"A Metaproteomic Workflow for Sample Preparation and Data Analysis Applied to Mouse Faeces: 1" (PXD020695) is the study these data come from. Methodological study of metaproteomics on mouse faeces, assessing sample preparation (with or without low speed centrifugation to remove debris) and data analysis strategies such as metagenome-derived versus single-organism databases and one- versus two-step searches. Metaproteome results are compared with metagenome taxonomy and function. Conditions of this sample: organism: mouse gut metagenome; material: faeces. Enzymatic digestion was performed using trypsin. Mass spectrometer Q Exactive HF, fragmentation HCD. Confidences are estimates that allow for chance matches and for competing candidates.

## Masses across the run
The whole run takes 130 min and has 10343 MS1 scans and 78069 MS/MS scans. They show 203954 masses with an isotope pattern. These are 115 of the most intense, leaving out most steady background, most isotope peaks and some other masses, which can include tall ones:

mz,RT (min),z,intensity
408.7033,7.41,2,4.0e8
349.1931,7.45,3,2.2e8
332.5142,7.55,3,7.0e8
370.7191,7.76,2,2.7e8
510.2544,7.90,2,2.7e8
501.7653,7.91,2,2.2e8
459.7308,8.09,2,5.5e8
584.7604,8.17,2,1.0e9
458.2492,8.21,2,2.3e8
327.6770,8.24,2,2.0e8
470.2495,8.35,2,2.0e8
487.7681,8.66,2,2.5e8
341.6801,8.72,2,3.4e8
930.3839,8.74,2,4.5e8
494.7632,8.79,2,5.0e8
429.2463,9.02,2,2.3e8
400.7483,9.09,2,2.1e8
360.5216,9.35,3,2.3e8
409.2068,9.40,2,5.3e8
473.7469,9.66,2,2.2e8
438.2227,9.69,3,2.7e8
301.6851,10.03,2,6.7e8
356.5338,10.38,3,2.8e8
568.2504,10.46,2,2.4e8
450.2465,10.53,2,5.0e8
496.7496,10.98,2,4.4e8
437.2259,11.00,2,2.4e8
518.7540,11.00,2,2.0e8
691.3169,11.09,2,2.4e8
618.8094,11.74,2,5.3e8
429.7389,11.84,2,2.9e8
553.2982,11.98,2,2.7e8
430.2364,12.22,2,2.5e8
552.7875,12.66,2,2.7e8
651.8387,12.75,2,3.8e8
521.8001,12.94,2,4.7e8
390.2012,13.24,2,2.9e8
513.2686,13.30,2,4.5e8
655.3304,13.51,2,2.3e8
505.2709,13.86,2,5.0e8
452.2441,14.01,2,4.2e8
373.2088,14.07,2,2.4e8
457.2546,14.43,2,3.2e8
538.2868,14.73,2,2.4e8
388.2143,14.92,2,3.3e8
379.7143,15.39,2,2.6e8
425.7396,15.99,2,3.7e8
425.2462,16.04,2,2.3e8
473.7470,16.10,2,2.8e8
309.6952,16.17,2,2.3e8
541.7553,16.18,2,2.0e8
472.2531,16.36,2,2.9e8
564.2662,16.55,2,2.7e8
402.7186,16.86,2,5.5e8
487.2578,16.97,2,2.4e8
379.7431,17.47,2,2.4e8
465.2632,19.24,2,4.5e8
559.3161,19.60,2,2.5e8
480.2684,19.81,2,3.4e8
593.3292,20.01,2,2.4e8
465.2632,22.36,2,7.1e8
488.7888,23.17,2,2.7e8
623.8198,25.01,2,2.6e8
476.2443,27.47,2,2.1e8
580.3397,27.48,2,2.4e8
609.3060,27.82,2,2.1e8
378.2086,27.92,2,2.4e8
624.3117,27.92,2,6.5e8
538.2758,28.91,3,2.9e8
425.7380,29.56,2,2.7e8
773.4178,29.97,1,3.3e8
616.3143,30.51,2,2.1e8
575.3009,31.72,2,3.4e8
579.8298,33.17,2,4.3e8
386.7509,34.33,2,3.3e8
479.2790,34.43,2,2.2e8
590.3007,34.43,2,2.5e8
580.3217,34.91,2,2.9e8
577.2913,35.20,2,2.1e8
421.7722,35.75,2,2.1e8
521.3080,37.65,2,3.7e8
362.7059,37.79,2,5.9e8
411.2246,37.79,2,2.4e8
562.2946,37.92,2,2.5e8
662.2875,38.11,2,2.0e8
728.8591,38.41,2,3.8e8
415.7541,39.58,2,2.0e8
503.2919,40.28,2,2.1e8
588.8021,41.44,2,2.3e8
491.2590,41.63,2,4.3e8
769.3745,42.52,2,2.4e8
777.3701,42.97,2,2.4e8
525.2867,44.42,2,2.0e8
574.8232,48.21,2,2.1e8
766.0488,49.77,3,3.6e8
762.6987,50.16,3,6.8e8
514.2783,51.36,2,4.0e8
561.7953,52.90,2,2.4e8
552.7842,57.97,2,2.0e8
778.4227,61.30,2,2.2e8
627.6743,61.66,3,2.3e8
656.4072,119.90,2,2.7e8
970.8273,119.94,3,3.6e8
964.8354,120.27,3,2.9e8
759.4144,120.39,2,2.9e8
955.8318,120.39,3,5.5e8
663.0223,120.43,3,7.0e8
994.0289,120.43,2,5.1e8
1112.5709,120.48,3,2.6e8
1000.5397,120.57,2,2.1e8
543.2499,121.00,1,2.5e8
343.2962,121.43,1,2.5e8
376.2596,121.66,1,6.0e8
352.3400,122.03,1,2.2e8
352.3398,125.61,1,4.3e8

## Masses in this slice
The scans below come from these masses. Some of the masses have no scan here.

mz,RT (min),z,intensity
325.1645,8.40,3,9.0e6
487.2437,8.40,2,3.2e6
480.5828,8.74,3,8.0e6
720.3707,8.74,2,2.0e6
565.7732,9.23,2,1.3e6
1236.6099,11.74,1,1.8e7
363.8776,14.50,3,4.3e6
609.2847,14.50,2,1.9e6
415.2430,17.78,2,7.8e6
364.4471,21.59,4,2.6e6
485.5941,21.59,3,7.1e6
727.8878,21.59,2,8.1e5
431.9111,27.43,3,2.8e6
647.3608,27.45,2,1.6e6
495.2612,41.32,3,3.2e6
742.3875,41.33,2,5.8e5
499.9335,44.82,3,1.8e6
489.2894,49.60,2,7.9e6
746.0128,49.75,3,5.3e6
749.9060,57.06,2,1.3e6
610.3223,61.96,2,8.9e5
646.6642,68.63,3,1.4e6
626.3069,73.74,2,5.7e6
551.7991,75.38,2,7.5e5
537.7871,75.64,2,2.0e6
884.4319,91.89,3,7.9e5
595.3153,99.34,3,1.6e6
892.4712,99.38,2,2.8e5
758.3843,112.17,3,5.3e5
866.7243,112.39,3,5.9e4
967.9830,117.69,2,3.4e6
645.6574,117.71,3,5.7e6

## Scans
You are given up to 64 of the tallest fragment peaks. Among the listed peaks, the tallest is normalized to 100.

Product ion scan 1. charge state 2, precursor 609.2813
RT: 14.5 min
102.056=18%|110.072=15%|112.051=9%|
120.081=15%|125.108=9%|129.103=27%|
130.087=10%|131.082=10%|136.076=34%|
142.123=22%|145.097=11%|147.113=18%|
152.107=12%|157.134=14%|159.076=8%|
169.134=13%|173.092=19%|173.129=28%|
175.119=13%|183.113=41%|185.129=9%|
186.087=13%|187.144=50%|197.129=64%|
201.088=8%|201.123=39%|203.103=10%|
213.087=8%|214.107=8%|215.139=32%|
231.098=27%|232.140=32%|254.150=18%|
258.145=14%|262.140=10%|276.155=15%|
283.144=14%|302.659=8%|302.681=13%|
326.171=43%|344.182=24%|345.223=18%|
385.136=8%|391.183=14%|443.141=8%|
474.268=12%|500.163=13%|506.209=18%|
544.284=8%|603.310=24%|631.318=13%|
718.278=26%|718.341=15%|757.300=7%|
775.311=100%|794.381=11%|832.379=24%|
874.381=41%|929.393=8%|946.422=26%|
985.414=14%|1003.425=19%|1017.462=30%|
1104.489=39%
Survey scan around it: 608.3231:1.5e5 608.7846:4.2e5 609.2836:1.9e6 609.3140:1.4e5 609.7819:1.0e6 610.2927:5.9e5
Possible identities:
1. LTEVGPDDDEK, 99%
What each peak is: 102.056 -> Imm-E, 129.103 -> y1-H2O+, 130.087 -> y1-NH3+, 147.113 -> y1+, 187.144 -> a2+, 197.129 -> b2-H2O+, 203.103 -> int(TE-CO), 213.087 -> int(PD), 215.139 -> b2+, 231.098 -> int(TE), 254.150 -> int(VGP), 258.145 -> y2-H2O+, 276.155 -> y2+, 326.171 -> b3-H2O+, 344.182 -> b3+, 385.136 -> int(GPDD), 391.183 -> y3+, 443.141 -> int(PDDD), 506.209 -> y4+, 757.300 -> y7-H2O+, 775.311 -> y7+, 874.381 -> y8+, 985.414 -> y9-H2O+, 1003.425 -> y9+

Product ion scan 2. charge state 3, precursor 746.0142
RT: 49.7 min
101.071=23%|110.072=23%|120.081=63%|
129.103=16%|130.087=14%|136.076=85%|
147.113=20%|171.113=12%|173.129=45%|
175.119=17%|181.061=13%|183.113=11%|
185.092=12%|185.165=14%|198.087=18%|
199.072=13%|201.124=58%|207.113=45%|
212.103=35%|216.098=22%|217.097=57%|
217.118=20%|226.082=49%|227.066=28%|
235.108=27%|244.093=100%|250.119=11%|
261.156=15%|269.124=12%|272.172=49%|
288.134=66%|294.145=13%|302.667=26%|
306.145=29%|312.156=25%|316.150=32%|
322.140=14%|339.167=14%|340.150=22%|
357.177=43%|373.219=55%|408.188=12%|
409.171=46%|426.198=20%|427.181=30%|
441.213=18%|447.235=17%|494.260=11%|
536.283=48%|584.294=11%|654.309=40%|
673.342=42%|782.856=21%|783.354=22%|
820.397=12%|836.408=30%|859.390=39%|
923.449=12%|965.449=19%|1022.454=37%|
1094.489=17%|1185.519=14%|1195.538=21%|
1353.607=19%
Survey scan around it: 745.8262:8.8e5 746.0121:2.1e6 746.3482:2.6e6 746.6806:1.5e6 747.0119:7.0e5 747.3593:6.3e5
Possible identities:
1. QDISLDPNGTTEEYHYTPR, 99%
What each peak is: 101.071 -> a1+, 110.072 -> Imm-H, 136.076 -> Imm-Y, 173.129 -> int(IS-CO), 175.119 -> y1+, 183.113 -> int(IS-H2O), 201.124 -> int(IS), 212.103 -> int(PN), 216.098 -> a2+, 226.082 -> b2-H2O+, 227.066 -> b2-NH3+, 244.093 -> b2+, 269.124 -> int(PNG), 272.172 -> y2+, 316.150 -> int(DIS), 339.167 -> b3-H2O+, 340.150 -> b3-NH3+, 357.177 -> b3+, 373.219 -> y3+, 426.198 -> b4-H2O+, 427.181 -> b4-NH3+, 536.283 -> y4+, 654.309 -> b6-H2O+, 673.342 -> y5+, 782.856 -> y13++, 783.354 -> y13++ isotope, 836.408 -> y6+, 965.449 -> y7+, 1022.454 -> b18-H2O++, 1094.489 -> y8+, 1195.538 -> y9+, 1353.607 -> y11+

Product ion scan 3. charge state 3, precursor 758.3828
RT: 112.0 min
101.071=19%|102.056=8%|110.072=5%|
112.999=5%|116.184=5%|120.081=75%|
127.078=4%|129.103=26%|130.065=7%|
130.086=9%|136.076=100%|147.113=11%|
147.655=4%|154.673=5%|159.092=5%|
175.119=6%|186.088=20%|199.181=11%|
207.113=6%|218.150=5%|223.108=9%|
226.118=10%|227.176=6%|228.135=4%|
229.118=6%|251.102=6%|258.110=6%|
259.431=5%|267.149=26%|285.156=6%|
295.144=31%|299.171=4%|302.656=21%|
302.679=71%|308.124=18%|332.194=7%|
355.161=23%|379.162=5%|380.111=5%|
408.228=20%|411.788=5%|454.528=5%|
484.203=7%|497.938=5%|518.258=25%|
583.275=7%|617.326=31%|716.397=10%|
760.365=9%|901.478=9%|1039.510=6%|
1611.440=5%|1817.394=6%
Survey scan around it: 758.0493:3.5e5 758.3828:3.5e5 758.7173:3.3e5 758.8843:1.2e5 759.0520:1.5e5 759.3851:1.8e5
Possible identities:
1. FFIFPQEEVYAGQVVGENAK via the M+1 peak, 85%
2. something else, 15%
What each peak is: 101.071 -> Imm-Q, 102.056 -> Imm-E, 120.081 -> Imm-F, 129.103 -> y1-H2O+, 130.086 -> y1-NH3+, 136.076 -> Imm-Y, 147.113 -> y1+, 186.088 -> int(GQ), 218.150 -> y2+, 226.118 -> int(PQ), 228.135 -> int(QV), 229.118 -> int(EV), 258.110 -> int(QE), 267.149 -> a2+, 285.156 -> int(GQV), 295.144 -> b2+, 332.194 -> y3+, 355.161 -> int(PQE), 408.228 -> b3+, 484.203 -> int(PQEE), 518.258 -> y5+, 583.275 -> int(PQEEV), 617.326 -> y6+, 716.397 -> y7+, 901.478 -> y9+

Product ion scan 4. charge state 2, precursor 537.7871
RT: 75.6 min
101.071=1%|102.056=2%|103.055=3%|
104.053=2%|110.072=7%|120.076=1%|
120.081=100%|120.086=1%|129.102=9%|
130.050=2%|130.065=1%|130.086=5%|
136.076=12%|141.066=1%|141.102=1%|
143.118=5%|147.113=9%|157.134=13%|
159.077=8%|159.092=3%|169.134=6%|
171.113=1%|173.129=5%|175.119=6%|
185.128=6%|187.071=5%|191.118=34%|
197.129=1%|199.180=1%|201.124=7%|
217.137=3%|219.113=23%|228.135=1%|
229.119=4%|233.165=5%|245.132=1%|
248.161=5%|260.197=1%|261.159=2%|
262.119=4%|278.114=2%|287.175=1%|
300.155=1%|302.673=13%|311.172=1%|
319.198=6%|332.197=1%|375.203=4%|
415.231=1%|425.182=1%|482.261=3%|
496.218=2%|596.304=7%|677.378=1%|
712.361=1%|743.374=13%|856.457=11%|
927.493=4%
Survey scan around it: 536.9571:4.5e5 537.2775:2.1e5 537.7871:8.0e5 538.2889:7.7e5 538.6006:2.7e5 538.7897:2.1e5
Possible identities:
1. FAIFNYATK, 99%
What each peak is: 120.081 -> Imm-F, 129.102 -> y1-H2O+, 130.086 -> y1-NH3+, 136.076 -> Imm-Y, 147.113 -> y1+, 157.134 -> int(AI-CO), 185.128 -> int(AI), 191.118 -> a2+, 219.113 -> b2+, 233.165 -> int(IF-CO), 248.161 -> y2+, 261.159 -> int(IF), 262.119 -> int(FN), 278.114 -> int(NY), 319.198 -> y3+, 332.197 -> b3+, 375.203 -> int(IFN), 425.182 -> int(FNY), 482.261 -> y4+, 496.218 -> int(FNYA), 596.304 -> y5+, 743.374 -> y6+, 856.457 -> y7+, 927.493 -> y8+

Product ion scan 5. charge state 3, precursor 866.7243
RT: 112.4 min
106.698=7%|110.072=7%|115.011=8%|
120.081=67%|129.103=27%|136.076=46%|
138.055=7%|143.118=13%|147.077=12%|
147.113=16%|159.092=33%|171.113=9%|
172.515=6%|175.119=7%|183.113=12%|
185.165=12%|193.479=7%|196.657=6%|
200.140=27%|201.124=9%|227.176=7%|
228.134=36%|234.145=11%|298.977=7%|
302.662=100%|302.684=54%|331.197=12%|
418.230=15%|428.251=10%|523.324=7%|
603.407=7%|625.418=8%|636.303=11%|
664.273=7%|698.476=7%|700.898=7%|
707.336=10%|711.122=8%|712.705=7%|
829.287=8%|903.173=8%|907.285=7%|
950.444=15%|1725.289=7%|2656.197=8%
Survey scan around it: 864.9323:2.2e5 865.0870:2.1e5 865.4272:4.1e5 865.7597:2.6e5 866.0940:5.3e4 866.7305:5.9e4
Possible identities:
1. QVTVIPEGDDADEFMGWASMSPSK via the M+1 peak, 90%
What each peak is: 120.081 -> Imm-F, 129.103 -> y1-H2O+, 147.113 -> y1+, 159.092 -> Imm-W, 200.140 -> a2+, 228.134 -> b2+, 234.145 -> y2+, 331.197 -> y3+, 418.230 -> y4+, 428.251 -> b4+, 523.324 -> b5-H2O+, 636.303 -> y6+, 707.336 -> y7+, 950.444 -> y9+

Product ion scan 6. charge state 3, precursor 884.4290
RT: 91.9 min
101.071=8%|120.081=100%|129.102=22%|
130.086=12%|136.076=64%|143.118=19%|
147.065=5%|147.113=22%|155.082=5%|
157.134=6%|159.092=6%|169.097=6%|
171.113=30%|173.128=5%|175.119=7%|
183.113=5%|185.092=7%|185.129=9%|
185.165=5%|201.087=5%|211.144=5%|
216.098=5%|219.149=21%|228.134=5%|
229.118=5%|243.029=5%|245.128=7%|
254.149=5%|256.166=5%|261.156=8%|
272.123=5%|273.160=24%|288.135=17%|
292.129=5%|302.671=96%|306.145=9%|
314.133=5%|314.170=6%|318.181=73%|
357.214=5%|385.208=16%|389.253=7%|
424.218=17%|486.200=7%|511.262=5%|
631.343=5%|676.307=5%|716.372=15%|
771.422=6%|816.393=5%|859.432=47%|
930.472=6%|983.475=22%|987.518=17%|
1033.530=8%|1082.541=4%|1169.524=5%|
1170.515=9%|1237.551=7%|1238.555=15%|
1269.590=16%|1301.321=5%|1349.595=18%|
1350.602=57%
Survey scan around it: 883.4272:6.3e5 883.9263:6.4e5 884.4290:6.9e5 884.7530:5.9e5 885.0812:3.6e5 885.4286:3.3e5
Possible identities: no confident match

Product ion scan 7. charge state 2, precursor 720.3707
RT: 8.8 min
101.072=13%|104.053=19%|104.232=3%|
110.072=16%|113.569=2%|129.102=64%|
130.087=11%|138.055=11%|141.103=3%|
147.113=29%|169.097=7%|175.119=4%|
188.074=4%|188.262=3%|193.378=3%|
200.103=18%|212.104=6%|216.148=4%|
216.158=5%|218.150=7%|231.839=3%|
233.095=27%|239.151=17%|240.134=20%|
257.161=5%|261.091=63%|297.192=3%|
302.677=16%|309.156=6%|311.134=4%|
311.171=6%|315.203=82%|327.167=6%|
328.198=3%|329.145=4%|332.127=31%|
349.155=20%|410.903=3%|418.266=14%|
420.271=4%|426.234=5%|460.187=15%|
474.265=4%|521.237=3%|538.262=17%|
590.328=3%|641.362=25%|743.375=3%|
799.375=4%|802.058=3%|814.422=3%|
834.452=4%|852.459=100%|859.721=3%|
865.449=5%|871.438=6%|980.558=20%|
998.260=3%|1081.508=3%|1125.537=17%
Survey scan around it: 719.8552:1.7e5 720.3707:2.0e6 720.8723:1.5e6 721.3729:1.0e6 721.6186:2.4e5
Possible identities:
1. MEAQKPNPTQPAK, 99%
What each peak is: 101.072 -> Imm-Q, 104.053 -> Imm-M, 129.102 -> y1-H2O+, 130.087 -> y1-NH3+, 141.103 -> int(PA-CO), 147.113 -> y1+, 169.097 -> int(PA), 200.103 -> int(AQ), 212.104 -> int(PN), 218.150 -> y2+, 233.095 -> a2+, 257.161 -> int(QK), 261.091 -> b2+, 297.192 -> y3-H2O+, 309.156 -> int(PNP), 311.134 -> int(EAQ-H2O), 315.203 -> y3+, 327.167 -> int(PTQ), 328.198 -> int(AQK), 329.145 -> int(EAQ), 332.127 -> b3+, 426.234 -> y4-NH3+, 460.187 -> b4+, 538.262 -> int(PNPTQ), 590.328 -> y11++, 641.362 -> y6+, 799.375 -> b7+, 834.452 -> y8-H2O+, 852.459 -> y8+, 980.558 -> y9+, 1125.537 -> b10+

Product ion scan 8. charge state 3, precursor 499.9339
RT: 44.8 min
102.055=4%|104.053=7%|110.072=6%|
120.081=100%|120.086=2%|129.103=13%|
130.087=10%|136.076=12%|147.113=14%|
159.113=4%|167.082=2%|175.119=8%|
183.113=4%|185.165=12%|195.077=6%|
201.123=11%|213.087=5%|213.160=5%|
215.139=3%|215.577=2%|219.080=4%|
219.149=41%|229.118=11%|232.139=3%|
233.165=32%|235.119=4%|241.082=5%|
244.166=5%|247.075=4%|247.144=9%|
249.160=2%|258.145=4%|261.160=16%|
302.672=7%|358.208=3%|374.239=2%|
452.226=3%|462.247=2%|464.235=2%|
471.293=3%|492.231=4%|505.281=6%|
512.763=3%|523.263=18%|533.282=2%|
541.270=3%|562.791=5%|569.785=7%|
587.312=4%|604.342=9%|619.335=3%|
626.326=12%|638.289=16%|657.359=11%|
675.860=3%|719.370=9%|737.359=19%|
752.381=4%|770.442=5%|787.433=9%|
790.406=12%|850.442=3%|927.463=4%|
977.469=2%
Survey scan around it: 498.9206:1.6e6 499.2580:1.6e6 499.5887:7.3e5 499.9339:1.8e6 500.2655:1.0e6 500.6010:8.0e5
Possible identities: unknown

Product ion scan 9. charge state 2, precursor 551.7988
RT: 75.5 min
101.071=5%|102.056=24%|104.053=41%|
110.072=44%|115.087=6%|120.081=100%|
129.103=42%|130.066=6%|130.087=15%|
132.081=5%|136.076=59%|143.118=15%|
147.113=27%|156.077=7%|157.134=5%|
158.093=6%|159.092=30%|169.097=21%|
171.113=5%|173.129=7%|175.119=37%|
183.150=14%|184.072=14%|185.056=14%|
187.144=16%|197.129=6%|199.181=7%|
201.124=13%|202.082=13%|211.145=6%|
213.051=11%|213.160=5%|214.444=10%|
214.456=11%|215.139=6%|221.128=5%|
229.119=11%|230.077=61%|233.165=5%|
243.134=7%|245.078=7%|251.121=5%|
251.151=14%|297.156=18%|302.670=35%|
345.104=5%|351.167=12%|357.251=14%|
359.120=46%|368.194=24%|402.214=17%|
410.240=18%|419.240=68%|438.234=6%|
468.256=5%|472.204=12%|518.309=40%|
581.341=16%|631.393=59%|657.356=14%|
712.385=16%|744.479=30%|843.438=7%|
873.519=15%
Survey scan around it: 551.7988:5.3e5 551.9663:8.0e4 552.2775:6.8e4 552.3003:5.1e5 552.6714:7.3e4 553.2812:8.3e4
Possible identities:
1. EDNLLVPFR, 90%
What each peak is: 102.056 -> a1+, 120.081 -> Imm-F, 158.093 -> y1-NH3+, 175.119 -> y1+, 245.078 -> b2+, 359.120 -> b3+, 402.214 -> y3-NH3+, 419.240 -> y3+, 472.204 -> b4+, 518.309 -> y4+, 631.393 -> y5+, 744.479 -> y6+

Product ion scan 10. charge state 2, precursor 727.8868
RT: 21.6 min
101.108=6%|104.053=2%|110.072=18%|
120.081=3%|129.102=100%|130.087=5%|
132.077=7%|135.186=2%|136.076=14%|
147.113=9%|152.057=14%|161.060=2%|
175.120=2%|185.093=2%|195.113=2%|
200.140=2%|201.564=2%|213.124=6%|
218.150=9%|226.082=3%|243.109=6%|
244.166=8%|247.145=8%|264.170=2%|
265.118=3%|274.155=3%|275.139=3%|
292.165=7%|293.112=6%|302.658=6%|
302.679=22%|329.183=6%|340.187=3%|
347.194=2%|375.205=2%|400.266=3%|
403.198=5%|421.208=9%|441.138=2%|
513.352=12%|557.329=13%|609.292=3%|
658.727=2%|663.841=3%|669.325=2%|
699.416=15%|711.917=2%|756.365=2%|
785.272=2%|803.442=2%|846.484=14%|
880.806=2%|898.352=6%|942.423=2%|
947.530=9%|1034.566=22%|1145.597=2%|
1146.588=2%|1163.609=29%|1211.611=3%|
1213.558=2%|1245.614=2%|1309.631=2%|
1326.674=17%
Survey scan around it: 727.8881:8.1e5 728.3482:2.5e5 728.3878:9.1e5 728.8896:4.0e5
Possible identities:
1. KYESTFGEIRPK, 99%
What each peak is: 101.108 -> a1+, 120.081 -> Imm-F, 129.102 -> y1-H2O+, 130.087 -> y1-NH3+, 136.076 -> Imm-Y, 147.113 -> y1+, 244.166 -> y2+, 264.170 -> a2+, 265.118 -> int(YE-CO), 274.155 -> b2-H2O+, 275.139 -> b2-NH3+, 292.165 -> b2+, 293.112 -> int(YE), 400.266 -> y3+, 403.198 -> b3-H2O+, 421.208 -> b3+, 513.352 -> y4+, 609.292 -> b5+, 663.841 -> y11++, 699.416 -> y6+, 756.365 -> b6+, 846.484 -> y7+, 942.423 -> b8+, 947.530 -> y8+, 1034.566 -> y9+, 1145.597 -> y10-H2O+, 1146.588 -> y10-NH3+, 1163.609 -> y10+, 1211.611 -> b10+, 1326.674 -> y11+

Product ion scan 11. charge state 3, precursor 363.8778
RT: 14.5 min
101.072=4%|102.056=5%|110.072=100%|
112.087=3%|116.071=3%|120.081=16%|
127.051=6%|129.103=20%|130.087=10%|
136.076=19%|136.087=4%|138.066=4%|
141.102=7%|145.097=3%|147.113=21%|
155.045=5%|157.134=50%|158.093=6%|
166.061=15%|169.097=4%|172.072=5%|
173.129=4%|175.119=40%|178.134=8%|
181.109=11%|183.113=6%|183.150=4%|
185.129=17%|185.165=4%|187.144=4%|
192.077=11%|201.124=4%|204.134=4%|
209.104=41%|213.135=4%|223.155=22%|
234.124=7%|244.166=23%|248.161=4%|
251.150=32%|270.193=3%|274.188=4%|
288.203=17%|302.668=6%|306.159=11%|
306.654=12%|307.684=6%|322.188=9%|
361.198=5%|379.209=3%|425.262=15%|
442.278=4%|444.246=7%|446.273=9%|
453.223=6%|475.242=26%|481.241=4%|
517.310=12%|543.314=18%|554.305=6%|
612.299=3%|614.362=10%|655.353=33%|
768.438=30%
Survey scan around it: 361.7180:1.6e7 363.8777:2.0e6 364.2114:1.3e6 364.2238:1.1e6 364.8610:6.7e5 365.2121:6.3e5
Possible identities:
1. IAHLTEHLR, 98%
What each peak is: 102.056 -> Imm-E, 110.072 -> Imm-H, 112.087 -> Imm-R-NH3, 157.134 -> a2+, 158.093 -> y1-NH3+, 175.119 -> y1+, 181.109 -> int(AH-CO), 185.129 -> b2+, 209.104 -> int(AH), 213.135 -> y3++, 223.155 -> int(HL-CO), 251.150 -> int(HL), 270.193 -> y2-H2O+, 288.203 -> y2+, 322.188 -> b3+, 425.262 -> y3+, 444.246 -> y7-H2O++, 481.241 -> int(HLTE), 554.305 -> y4+, 655.353 -> y5+, 768.438 -> y6+

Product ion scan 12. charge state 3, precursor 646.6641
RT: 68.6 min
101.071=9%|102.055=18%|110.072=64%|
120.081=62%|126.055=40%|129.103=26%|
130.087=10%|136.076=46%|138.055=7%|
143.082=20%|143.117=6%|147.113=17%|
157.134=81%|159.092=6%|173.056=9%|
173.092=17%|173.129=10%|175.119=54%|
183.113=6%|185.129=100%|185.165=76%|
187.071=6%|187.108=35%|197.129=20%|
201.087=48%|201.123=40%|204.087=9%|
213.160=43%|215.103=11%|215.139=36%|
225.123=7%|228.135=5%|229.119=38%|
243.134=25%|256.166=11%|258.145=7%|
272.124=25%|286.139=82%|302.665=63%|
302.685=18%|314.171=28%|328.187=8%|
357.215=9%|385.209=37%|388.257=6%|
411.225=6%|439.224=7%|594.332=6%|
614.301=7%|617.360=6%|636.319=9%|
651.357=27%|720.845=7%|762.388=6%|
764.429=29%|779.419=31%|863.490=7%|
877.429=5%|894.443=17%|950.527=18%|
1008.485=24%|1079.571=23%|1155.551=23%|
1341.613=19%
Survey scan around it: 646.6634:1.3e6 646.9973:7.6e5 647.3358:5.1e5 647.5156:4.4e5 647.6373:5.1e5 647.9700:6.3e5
Possible identities:
1. LAAEIVDAFNDQGGAYKR, 99%
What each peak is: 101.071 -> Imm-Q, 102.055 -> Imm-E, 120.081 -> Imm-F, 136.076 -> Imm-Y, 157.134 -> a2+, 175.119 -> y1+, 185.129 -> b2+, 256.166 -> b3+, 272.124 -> int(AAE), 286.139 -> int(VDA), 314.171 -> int(AEI), 328.187 -> int(IVD), 357.215 -> a4+, 385.209 -> b4+, 594.332 -> y5+, 651.357 -> y6+, 720.845 -> y13++, 762.388 -> y7-NH3+, 779.419 -> y7+, 877.429 -> y16++, 894.443 -> y8+, 1008.485 -> y9+, 1155.551 -> y10+, 1341.613 -> y12+
Likely co-fragmented peptide: VLESVFTQIQK/2 at m/z 646.37, with 147.113 -> y1+, 213.160 -> b2+, 388.257 -> y3+, 617.360 -> y5+, 764.429 -> y6+, 950.527 -> y8+, 1079.571 -> y9+

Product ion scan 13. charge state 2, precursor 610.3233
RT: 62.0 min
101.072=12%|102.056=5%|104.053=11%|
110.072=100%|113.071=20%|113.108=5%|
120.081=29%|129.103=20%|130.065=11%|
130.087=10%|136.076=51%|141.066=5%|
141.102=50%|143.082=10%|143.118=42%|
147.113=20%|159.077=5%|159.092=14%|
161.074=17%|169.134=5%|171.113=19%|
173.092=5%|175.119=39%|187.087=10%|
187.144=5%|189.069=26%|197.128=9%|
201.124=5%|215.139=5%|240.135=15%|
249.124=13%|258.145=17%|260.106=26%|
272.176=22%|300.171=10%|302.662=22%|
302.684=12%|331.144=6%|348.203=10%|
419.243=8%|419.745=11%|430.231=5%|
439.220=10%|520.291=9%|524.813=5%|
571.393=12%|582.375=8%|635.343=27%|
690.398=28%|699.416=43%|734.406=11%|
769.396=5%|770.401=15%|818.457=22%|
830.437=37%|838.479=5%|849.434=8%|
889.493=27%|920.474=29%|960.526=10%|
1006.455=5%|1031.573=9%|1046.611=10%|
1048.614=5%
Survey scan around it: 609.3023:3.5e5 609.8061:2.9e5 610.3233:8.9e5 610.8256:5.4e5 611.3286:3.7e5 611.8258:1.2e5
Possible identities:
1. GMAAAQGILTMR, 75%
2. something else, 25%
What each peak is: 101.072 -> Imm-Q, 104.053 -> Imm-M, 161.074 -> a2+, 175.119 -> y1+, 189.069 -> b2+, 260.106 -> b3+, 331.144 -> b4+, 520.291 -> y4+, 690.398 -> y6+, 818.457 -> y7+, 889.493 -> y8+, 960.526 -> y9+, 1031.573 -> y10+

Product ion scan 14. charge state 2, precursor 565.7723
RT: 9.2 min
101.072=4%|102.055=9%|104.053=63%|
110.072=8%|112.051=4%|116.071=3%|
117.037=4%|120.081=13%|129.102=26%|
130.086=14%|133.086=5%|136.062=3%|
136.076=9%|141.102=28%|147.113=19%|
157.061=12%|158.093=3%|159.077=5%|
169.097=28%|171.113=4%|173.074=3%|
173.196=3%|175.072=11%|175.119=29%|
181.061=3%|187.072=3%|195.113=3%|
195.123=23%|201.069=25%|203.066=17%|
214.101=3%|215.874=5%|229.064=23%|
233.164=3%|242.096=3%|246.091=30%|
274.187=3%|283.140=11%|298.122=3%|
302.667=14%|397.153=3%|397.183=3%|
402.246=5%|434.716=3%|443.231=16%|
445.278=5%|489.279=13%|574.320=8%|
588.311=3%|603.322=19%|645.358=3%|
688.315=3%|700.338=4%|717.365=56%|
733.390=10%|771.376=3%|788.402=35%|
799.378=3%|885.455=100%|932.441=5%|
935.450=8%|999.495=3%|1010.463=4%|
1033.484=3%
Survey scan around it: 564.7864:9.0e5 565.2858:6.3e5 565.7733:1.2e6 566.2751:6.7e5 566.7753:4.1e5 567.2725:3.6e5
Possible identities:
1. MNPANNSQVR, 99%
What each peak is: 101.072 -> Imm-Q, 104.053 -> Imm-M, 141.102 -> int(PA-CO), 158.093 -> y1-NH3+, 169.097 -> int(PA), 175.119 -> y1+, 229.064 -> b2-NH3+, 246.091 -> b2+, 274.187 -> y2+, 283.140 -> int(NPA), 397.153 -> b4-NH3+, 397.183 -> int(NPAN), 402.246 -> y3+, 434.716 -> y8-NH3++, 443.231 -> y8++, 489.279 -> y4+, 603.322 -> y5+, 700.338 -> y6-NH3+, 717.365 -> y6+, 771.376 -> y7-NH3+, 788.402 -> y7+, 885.455 -> y8+, 999.495 -> y9+

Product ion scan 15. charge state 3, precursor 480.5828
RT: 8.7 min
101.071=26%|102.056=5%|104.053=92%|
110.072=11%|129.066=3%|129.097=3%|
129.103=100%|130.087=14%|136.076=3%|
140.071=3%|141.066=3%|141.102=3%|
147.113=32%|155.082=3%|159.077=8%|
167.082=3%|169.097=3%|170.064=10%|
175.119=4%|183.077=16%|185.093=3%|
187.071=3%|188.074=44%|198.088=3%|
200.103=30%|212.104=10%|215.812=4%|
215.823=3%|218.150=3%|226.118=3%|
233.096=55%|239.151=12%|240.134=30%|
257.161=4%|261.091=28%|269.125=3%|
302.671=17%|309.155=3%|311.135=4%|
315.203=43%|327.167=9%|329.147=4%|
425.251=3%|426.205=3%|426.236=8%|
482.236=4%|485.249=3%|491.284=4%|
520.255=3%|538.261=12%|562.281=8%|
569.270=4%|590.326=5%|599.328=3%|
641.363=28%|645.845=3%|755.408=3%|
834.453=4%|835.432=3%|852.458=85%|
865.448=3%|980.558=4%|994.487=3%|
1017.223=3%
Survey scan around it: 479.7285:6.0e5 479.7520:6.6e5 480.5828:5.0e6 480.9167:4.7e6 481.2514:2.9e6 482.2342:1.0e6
Same neutral mass as scan 7, at another charge and at about the same time. Recurring here: scan 7's b2+, y1+, y2+, y3+, y6+, y8+, y9+ and y11++.
Possible identities:
1. MEAQKPNPTQPAK, 99%
What each peak is: 101.071 -> Imm-Q, 102.056 -> Imm-E, 104.053 -> Imm-M, 129.103 -> y1-H2O+, 130.087 -> y1-NH3+, 141.102 -> int(PA-CO), 147.113 -> y1+, 169.097 -> int(PA), 200.103 -> int(AQ), 212.104 -> int(PN), 218.150 -> y2+, 226.118 -> int(QP), 233.096 -> a2+, 257.161 -> int(QK), 261.091 -> b2+, 309.155 -> int(PNP), 311.135 -> int(EAQ-H2O), 315.203 -> y3+, 327.167 -> int(PTQ), 329.147 -> int(EAQ), 425.251 -> y4-H2O+, 426.236 -> y4-NH3+, 538.261 -> int(PNPTQ), 590.326 -> y11++, 641.363 -> y6+, 645.845 -> y12-H2O++, 755.408 -> y7+, 834.453 -> y8-H2O+, 835.432 -> y8-NH3+, 852.458 -> y8+, 980.558 -> y9+

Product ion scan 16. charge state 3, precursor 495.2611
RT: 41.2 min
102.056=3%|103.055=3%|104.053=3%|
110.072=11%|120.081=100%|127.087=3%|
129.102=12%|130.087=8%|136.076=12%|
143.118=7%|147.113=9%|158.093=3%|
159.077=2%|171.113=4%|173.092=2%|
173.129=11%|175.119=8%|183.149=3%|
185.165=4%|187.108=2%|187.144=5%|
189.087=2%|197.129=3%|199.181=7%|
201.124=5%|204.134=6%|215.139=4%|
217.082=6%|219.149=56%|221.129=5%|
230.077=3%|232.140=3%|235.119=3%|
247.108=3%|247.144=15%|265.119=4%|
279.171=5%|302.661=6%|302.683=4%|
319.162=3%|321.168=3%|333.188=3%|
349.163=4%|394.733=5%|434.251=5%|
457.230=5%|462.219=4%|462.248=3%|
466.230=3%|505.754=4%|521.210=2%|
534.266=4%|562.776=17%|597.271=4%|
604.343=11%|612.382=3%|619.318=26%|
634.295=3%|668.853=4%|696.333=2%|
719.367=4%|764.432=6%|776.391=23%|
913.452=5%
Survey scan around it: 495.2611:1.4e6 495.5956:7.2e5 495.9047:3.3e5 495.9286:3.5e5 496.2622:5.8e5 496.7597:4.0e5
Possible identities:
1. FVIGGPHGDTGLTGR, 99%
What each peak is: 110.072 -> Imm-H, 120.081 -> Imm-F, 143.118 -> int(IG-CO), 158.093 -> y1-NH3+, 159.077 -> int(TG), 171.113 -> int(IG), 175.119 -> y1+, 187.144 -> int(LT-CO), 189.087 -> int(DT-CO), 197.129 -> int(LT-H2O), 215.139 -> int(LT), 217.082 -> int(DT), 219.149 -> a2+, 232.140 -> y2+, 235.119 -> int(PH), 247.144 -> b2+, 333.188 -> y3+, 349.163 -> int(GGPH), 457.230 -> y9++, 505.754 -> y10++, 534.266 -> y11++, 562.776 -> y12++, 604.343 -> y6+, 619.318 -> y13++, 668.853 -> y14++, 719.367 -> y7+, 776.391 -> y8+, 913.452 -> y9+

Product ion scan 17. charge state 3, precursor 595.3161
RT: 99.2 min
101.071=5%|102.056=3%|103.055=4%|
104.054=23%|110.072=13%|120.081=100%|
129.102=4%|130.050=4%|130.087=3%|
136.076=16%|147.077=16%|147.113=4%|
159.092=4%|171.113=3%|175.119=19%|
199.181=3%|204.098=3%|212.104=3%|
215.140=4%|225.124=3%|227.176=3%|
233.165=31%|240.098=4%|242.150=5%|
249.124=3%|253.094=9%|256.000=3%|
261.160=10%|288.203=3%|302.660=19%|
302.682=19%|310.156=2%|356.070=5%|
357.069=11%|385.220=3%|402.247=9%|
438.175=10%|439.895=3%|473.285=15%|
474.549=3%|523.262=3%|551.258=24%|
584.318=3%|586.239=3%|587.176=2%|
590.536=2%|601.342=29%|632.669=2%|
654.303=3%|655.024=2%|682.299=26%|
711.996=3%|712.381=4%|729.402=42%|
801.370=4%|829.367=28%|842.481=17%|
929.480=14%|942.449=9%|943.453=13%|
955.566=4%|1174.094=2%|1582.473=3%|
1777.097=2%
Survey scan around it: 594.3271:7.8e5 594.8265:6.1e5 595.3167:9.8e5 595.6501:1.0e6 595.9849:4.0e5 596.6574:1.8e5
Possible identities:
1. HDANIMFLIQQANIR, 99%
What each peak is: 101.071 -> Imm-Q, 104.054 -> Imm-M, 110.072 -> Imm-H, 120.081 -> Imm-F, 175.119 -> y1+, 199.181 -> int(LI-CO), 227.176 -> int(LI), 233.165 -> int(FL-CO), 242.150 -> int(IQ), 253.094 -> b2+, 261.160 -> int(FL), 288.203 -> y2+, 385.220 -> y3-NH3+, 402.247 -> y3+, 438.175 -> b4+, 473.285 -> y4+, 523.262 -> a5+, 551.258 -> b5+, 584.318 -> y5-NH3+, 601.342 -> y5+, 654.303 -> a6+, 682.299 -> b6+, 712.381 -> y6-NH3+, 729.402 -> y6+, 801.370 -> a7+, 829.367 -> b7+, 842.481 -> y7+, 942.449 -> b8+, 955.566 -> y8+

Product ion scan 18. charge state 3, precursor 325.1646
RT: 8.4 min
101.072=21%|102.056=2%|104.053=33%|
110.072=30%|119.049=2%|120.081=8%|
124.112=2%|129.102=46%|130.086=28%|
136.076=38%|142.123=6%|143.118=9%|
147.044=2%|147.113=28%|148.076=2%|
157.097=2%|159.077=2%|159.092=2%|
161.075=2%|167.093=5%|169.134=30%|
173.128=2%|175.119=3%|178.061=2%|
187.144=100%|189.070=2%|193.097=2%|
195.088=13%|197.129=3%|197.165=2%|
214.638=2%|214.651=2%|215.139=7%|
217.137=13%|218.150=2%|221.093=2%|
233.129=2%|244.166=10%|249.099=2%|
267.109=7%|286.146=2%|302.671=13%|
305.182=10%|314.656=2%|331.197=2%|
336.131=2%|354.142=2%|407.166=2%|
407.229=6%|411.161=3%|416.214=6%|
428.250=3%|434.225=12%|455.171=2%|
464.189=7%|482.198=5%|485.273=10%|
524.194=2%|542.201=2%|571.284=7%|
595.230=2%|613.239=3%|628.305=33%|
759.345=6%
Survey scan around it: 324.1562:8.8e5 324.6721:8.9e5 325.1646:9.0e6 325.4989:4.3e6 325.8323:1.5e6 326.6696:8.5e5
Possible identities:
1. TLMGHESAK, 99%
What each peak is: 102.056 -> Imm-E, 104.053 -> Imm-M, 110.072 -> Imm-H, 129.102 -> y1-H2O+, 130.086 -> y1-NH3+, 147.113 -> y1+, 159.077 -> int(SA), 161.075 -> int(MG-CO), 167.093 -> int(GH-CO), 187.144 -> a2+, 189.070 -> int(MG), 195.088 -> int(GH), 197.129 -> b2-H2O+, 215.139 -> b2+, 218.150 -> y2+, 249.099 -> int(HE-H2O), 267.109 -> int(HE), 286.146 -> y5++, 305.182 -> y3+, 314.656 -> y6++, 336.131 -> int(HES-H2O), 354.142 -> int(HES), 411.161 -> int(GHES), 416.214 -> y4-H2O+, 434.225 -> y4+, 455.171 -> int(MGHE), 571.284 -> y5+, 628.305 -> y6+, 759.345 -> y7+

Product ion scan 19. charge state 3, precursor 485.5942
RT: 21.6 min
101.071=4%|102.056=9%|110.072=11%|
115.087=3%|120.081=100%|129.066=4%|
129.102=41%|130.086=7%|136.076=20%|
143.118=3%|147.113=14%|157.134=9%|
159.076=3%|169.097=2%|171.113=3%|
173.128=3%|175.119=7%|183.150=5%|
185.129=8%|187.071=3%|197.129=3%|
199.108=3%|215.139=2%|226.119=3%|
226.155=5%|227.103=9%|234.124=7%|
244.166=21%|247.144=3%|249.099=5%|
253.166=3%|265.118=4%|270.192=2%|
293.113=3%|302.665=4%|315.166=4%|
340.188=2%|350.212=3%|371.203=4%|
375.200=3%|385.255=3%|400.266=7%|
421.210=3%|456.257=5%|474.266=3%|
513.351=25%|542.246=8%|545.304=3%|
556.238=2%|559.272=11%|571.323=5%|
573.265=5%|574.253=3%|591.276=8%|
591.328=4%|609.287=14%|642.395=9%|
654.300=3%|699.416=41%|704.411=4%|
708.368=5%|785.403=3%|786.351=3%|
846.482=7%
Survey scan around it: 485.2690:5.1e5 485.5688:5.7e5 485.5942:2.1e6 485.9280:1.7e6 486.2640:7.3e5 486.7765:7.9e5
Same neutral mass as scan 10, in a different charge state and at about the same time. Shared peaks include scan 10's b3+, b5+, y1+, y2+, y3+, y4+, y6+ and y7+.
Possible identities:
1. KYESTFGEIRPK, 99%
What each peak is: 102.056 -> Imm-E, 120.081 -> Imm-F, 129.102 -> y1-H2O+, 130.086 -> y1-NH3+, 136.076 -> Imm-Y, 147.113 -> y1+, 159.076 -> int(GE-CO), 187.071 -> int(GE), 226.155 -> y2-H2O+, 244.166 -> y2+, 265.118 -> int(YE-CO), 270.192 -> int(IR), 293.113 -> int(YE), 350.212 -> y6++, 400.266 -> y3+, 421.210 -> b3+, 456.257 -> int(GEIR), 474.266 -> y8++, 513.351 -> y4+, 591.276 -> b5-H2O+, 609.287 -> b5+, 642.395 -> y5+, 699.416 -> y6+, 846.482 -> y7+

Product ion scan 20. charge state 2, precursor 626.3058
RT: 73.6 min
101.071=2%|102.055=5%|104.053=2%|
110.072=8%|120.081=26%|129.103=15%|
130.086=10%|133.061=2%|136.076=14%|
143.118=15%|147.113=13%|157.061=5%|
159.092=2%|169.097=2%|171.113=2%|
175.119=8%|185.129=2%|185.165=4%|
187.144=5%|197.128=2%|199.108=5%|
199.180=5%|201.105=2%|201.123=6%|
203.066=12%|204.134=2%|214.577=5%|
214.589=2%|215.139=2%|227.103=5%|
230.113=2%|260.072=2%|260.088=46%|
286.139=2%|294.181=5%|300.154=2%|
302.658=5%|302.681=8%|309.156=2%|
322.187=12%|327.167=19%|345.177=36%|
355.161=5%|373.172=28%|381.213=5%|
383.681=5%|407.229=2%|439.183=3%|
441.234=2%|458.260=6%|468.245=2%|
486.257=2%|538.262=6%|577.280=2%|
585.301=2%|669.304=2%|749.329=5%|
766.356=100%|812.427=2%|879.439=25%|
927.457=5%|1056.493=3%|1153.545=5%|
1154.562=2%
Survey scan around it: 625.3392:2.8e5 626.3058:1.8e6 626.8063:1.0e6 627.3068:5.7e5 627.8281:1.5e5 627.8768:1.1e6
Possible identities:
1. SDGIIPMSEFR, 99%
What each peak is: 102.055 -> Imm-E, 104.053 -> Imm-M, 120.081 -> Imm-F, 143.118 -> int(GI-CO), 171.113 -> int(GI), 175.119 -> y1+, 203.066 -> b2+, 260.088 -> b3+, 286.139 -> int(DGI), 322.187 -> y2+, 345.177 -> a4+, 355.161 -> b4-H2O+, 373.172 -> b4+, 383.681 -> y6++, 458.260 -> a5+, 468.245 -> b5-H2O+, 486.257 -> b5+, 538.262 -> y4+, 669.304 -> y5+, 749.329 -> y6-NH3+, 766.356 -> y6+, 879.439 -> y7+

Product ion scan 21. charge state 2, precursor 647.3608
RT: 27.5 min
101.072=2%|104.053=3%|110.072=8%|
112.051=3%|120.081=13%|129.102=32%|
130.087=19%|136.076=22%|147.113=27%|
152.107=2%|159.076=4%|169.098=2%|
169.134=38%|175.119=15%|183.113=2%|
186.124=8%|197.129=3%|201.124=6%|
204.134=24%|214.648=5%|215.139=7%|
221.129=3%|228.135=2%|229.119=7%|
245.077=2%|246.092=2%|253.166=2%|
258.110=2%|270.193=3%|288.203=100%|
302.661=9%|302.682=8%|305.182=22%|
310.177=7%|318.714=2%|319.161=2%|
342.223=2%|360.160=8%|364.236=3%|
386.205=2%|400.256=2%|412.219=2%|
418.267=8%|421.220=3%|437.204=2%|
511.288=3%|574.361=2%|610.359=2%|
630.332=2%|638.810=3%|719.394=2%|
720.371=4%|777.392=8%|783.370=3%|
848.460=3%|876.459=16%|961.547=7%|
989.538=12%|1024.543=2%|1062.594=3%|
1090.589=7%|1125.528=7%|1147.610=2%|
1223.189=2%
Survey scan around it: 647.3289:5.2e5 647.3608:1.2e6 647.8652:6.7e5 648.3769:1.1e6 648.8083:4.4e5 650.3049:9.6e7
Possible identities:
1. IRGSYE[+14.0157]GVLTGK, 85%
2. something else, 15%
What each peak is: 129.102 -> y1-H2O+, 130.087 -> y1-NH3+, 136.076 -> Imm-Y, 147.113 -> y1+, 186.124 -> y2-H2O+, 204.134 -> y2+, 253.166 -> b2-NH3+, 270.193 -> b2+, 305.182 -> y3+, 400.256 -> y4-H2O+, 418.267 -> y4+, 574.361 -> y6+, 720.371 -> b6+, 777.392 -> b7+, 848.460 -> a8+, 876.459 -> b8+, 961.547 -> a9+, 989.538 -> b9+, 1062.594 -> a10+, 1090.589 -> b10+, 1147.610 -> b11+

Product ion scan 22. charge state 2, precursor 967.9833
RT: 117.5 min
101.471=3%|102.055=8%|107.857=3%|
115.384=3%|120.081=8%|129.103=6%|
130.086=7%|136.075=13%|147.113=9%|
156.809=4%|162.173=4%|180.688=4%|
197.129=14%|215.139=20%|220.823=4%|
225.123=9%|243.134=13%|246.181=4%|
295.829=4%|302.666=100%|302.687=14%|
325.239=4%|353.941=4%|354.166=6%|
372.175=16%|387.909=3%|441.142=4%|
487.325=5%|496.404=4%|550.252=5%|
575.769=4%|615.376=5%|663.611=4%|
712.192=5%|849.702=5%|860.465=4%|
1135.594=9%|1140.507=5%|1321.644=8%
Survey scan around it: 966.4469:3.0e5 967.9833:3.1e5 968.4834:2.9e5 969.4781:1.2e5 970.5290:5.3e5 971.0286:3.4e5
Possible identities:
1. EIELEDAFQNMGAQLVK, 99%
What each peak is: 102.055 -> a1+, 120.081 -> Imm-F, 129.103 -> y1-H2O+, 130.086 -> y1-NH3+, 147.113 -> y1+, 215.139 -> a2+, 225.123 -> b2-H2O+, 243.134 -> b2+, 246.181 -> y2+, 354.166 -> b3-H2O+, 372.175 -> b3+, 487.325 -> y4+, 615.376 -> y6+, 860.465 -> y8+, 1135.594 -> y10+

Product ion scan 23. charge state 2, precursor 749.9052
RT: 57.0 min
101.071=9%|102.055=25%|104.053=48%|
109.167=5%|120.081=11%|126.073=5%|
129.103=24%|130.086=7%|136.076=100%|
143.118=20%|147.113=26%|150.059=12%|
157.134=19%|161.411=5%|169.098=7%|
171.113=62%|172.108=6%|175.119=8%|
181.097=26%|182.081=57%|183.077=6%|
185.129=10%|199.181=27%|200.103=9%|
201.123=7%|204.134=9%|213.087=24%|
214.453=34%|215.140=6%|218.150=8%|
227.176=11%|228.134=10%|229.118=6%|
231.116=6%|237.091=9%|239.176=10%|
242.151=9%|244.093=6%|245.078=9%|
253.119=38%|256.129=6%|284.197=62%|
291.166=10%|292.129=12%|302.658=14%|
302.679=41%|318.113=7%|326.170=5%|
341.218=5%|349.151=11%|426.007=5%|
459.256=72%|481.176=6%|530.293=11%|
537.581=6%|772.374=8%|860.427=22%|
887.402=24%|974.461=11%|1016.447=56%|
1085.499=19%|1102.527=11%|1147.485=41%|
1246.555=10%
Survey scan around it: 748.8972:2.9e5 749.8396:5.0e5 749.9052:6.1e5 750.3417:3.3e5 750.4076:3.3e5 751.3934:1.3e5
Possible identities:
1. VALIQNGSWAPASGK, 99%
What each peak is: 101.071 -> Imm-Q, 129.103 -> y1-H2O+, 130.086 -> y1-NH3+, 143.118 -> a2+, 147.113 -> y1+, 171.113 -> b2+, 204.134 -> y2+, 256.129 -> int(PAS), 284.197 -> b3+, 291.166 -> y3+, 459.256 -> y5+, 530.293 -> y6+, 860.427 -> y9+, 974.461 -> y10+, 1085.499 -> y11-NH3+, 1102.527 -> y11+

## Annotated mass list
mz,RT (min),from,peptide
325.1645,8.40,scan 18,TLMGHESAK
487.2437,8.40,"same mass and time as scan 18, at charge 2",TLMGHESAK
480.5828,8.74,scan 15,MEAQKPNPTQPAK
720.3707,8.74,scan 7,MEAQKPNPTQPAK
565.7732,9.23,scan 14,MNPANNSQVR
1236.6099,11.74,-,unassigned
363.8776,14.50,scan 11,IAHLTEHLR
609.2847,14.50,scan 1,LTEVGPDDDEK
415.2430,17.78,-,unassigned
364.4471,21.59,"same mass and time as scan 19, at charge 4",KYESTFGEIRPK
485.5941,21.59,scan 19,KYESTFGEIRPK
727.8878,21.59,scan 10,KYESTFGEIRPK
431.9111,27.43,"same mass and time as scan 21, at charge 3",IRGSYE[+14.0157]GVLTGK
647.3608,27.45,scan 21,IRGSYE[+14.0157]GVLTGK
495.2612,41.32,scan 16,FVIGGPHGDTGLTGR
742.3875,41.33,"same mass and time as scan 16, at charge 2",FVIGGPHGDTGLTGR
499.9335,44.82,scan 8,unassigned
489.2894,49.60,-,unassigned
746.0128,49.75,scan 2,QDISLDPNGTTEEYHYTPR
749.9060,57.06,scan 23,VALIQNGSWAPASGK
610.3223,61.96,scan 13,GMAAAQGILTMR (uncertain)
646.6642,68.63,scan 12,LAAEIVDAFNDQGGAYKR
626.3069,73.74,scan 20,SDGIIPMSEFR
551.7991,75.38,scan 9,EDNLLVPFR
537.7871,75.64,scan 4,FAIFNYATK
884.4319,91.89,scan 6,unassigned
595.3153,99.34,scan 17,HDANIMFLIQQANIR
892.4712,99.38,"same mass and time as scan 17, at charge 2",HDANIMFLIQQANIR
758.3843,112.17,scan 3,FFIFPQEEVYAGQVVGENAK via the M+1 peak
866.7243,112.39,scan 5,QVTVIPEGDDADEFMGWASMSPSK via the M+1 peak
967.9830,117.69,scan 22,EIELEDAFQNMGAQLVK
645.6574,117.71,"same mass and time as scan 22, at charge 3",EIELEDAFQNMGAQLVK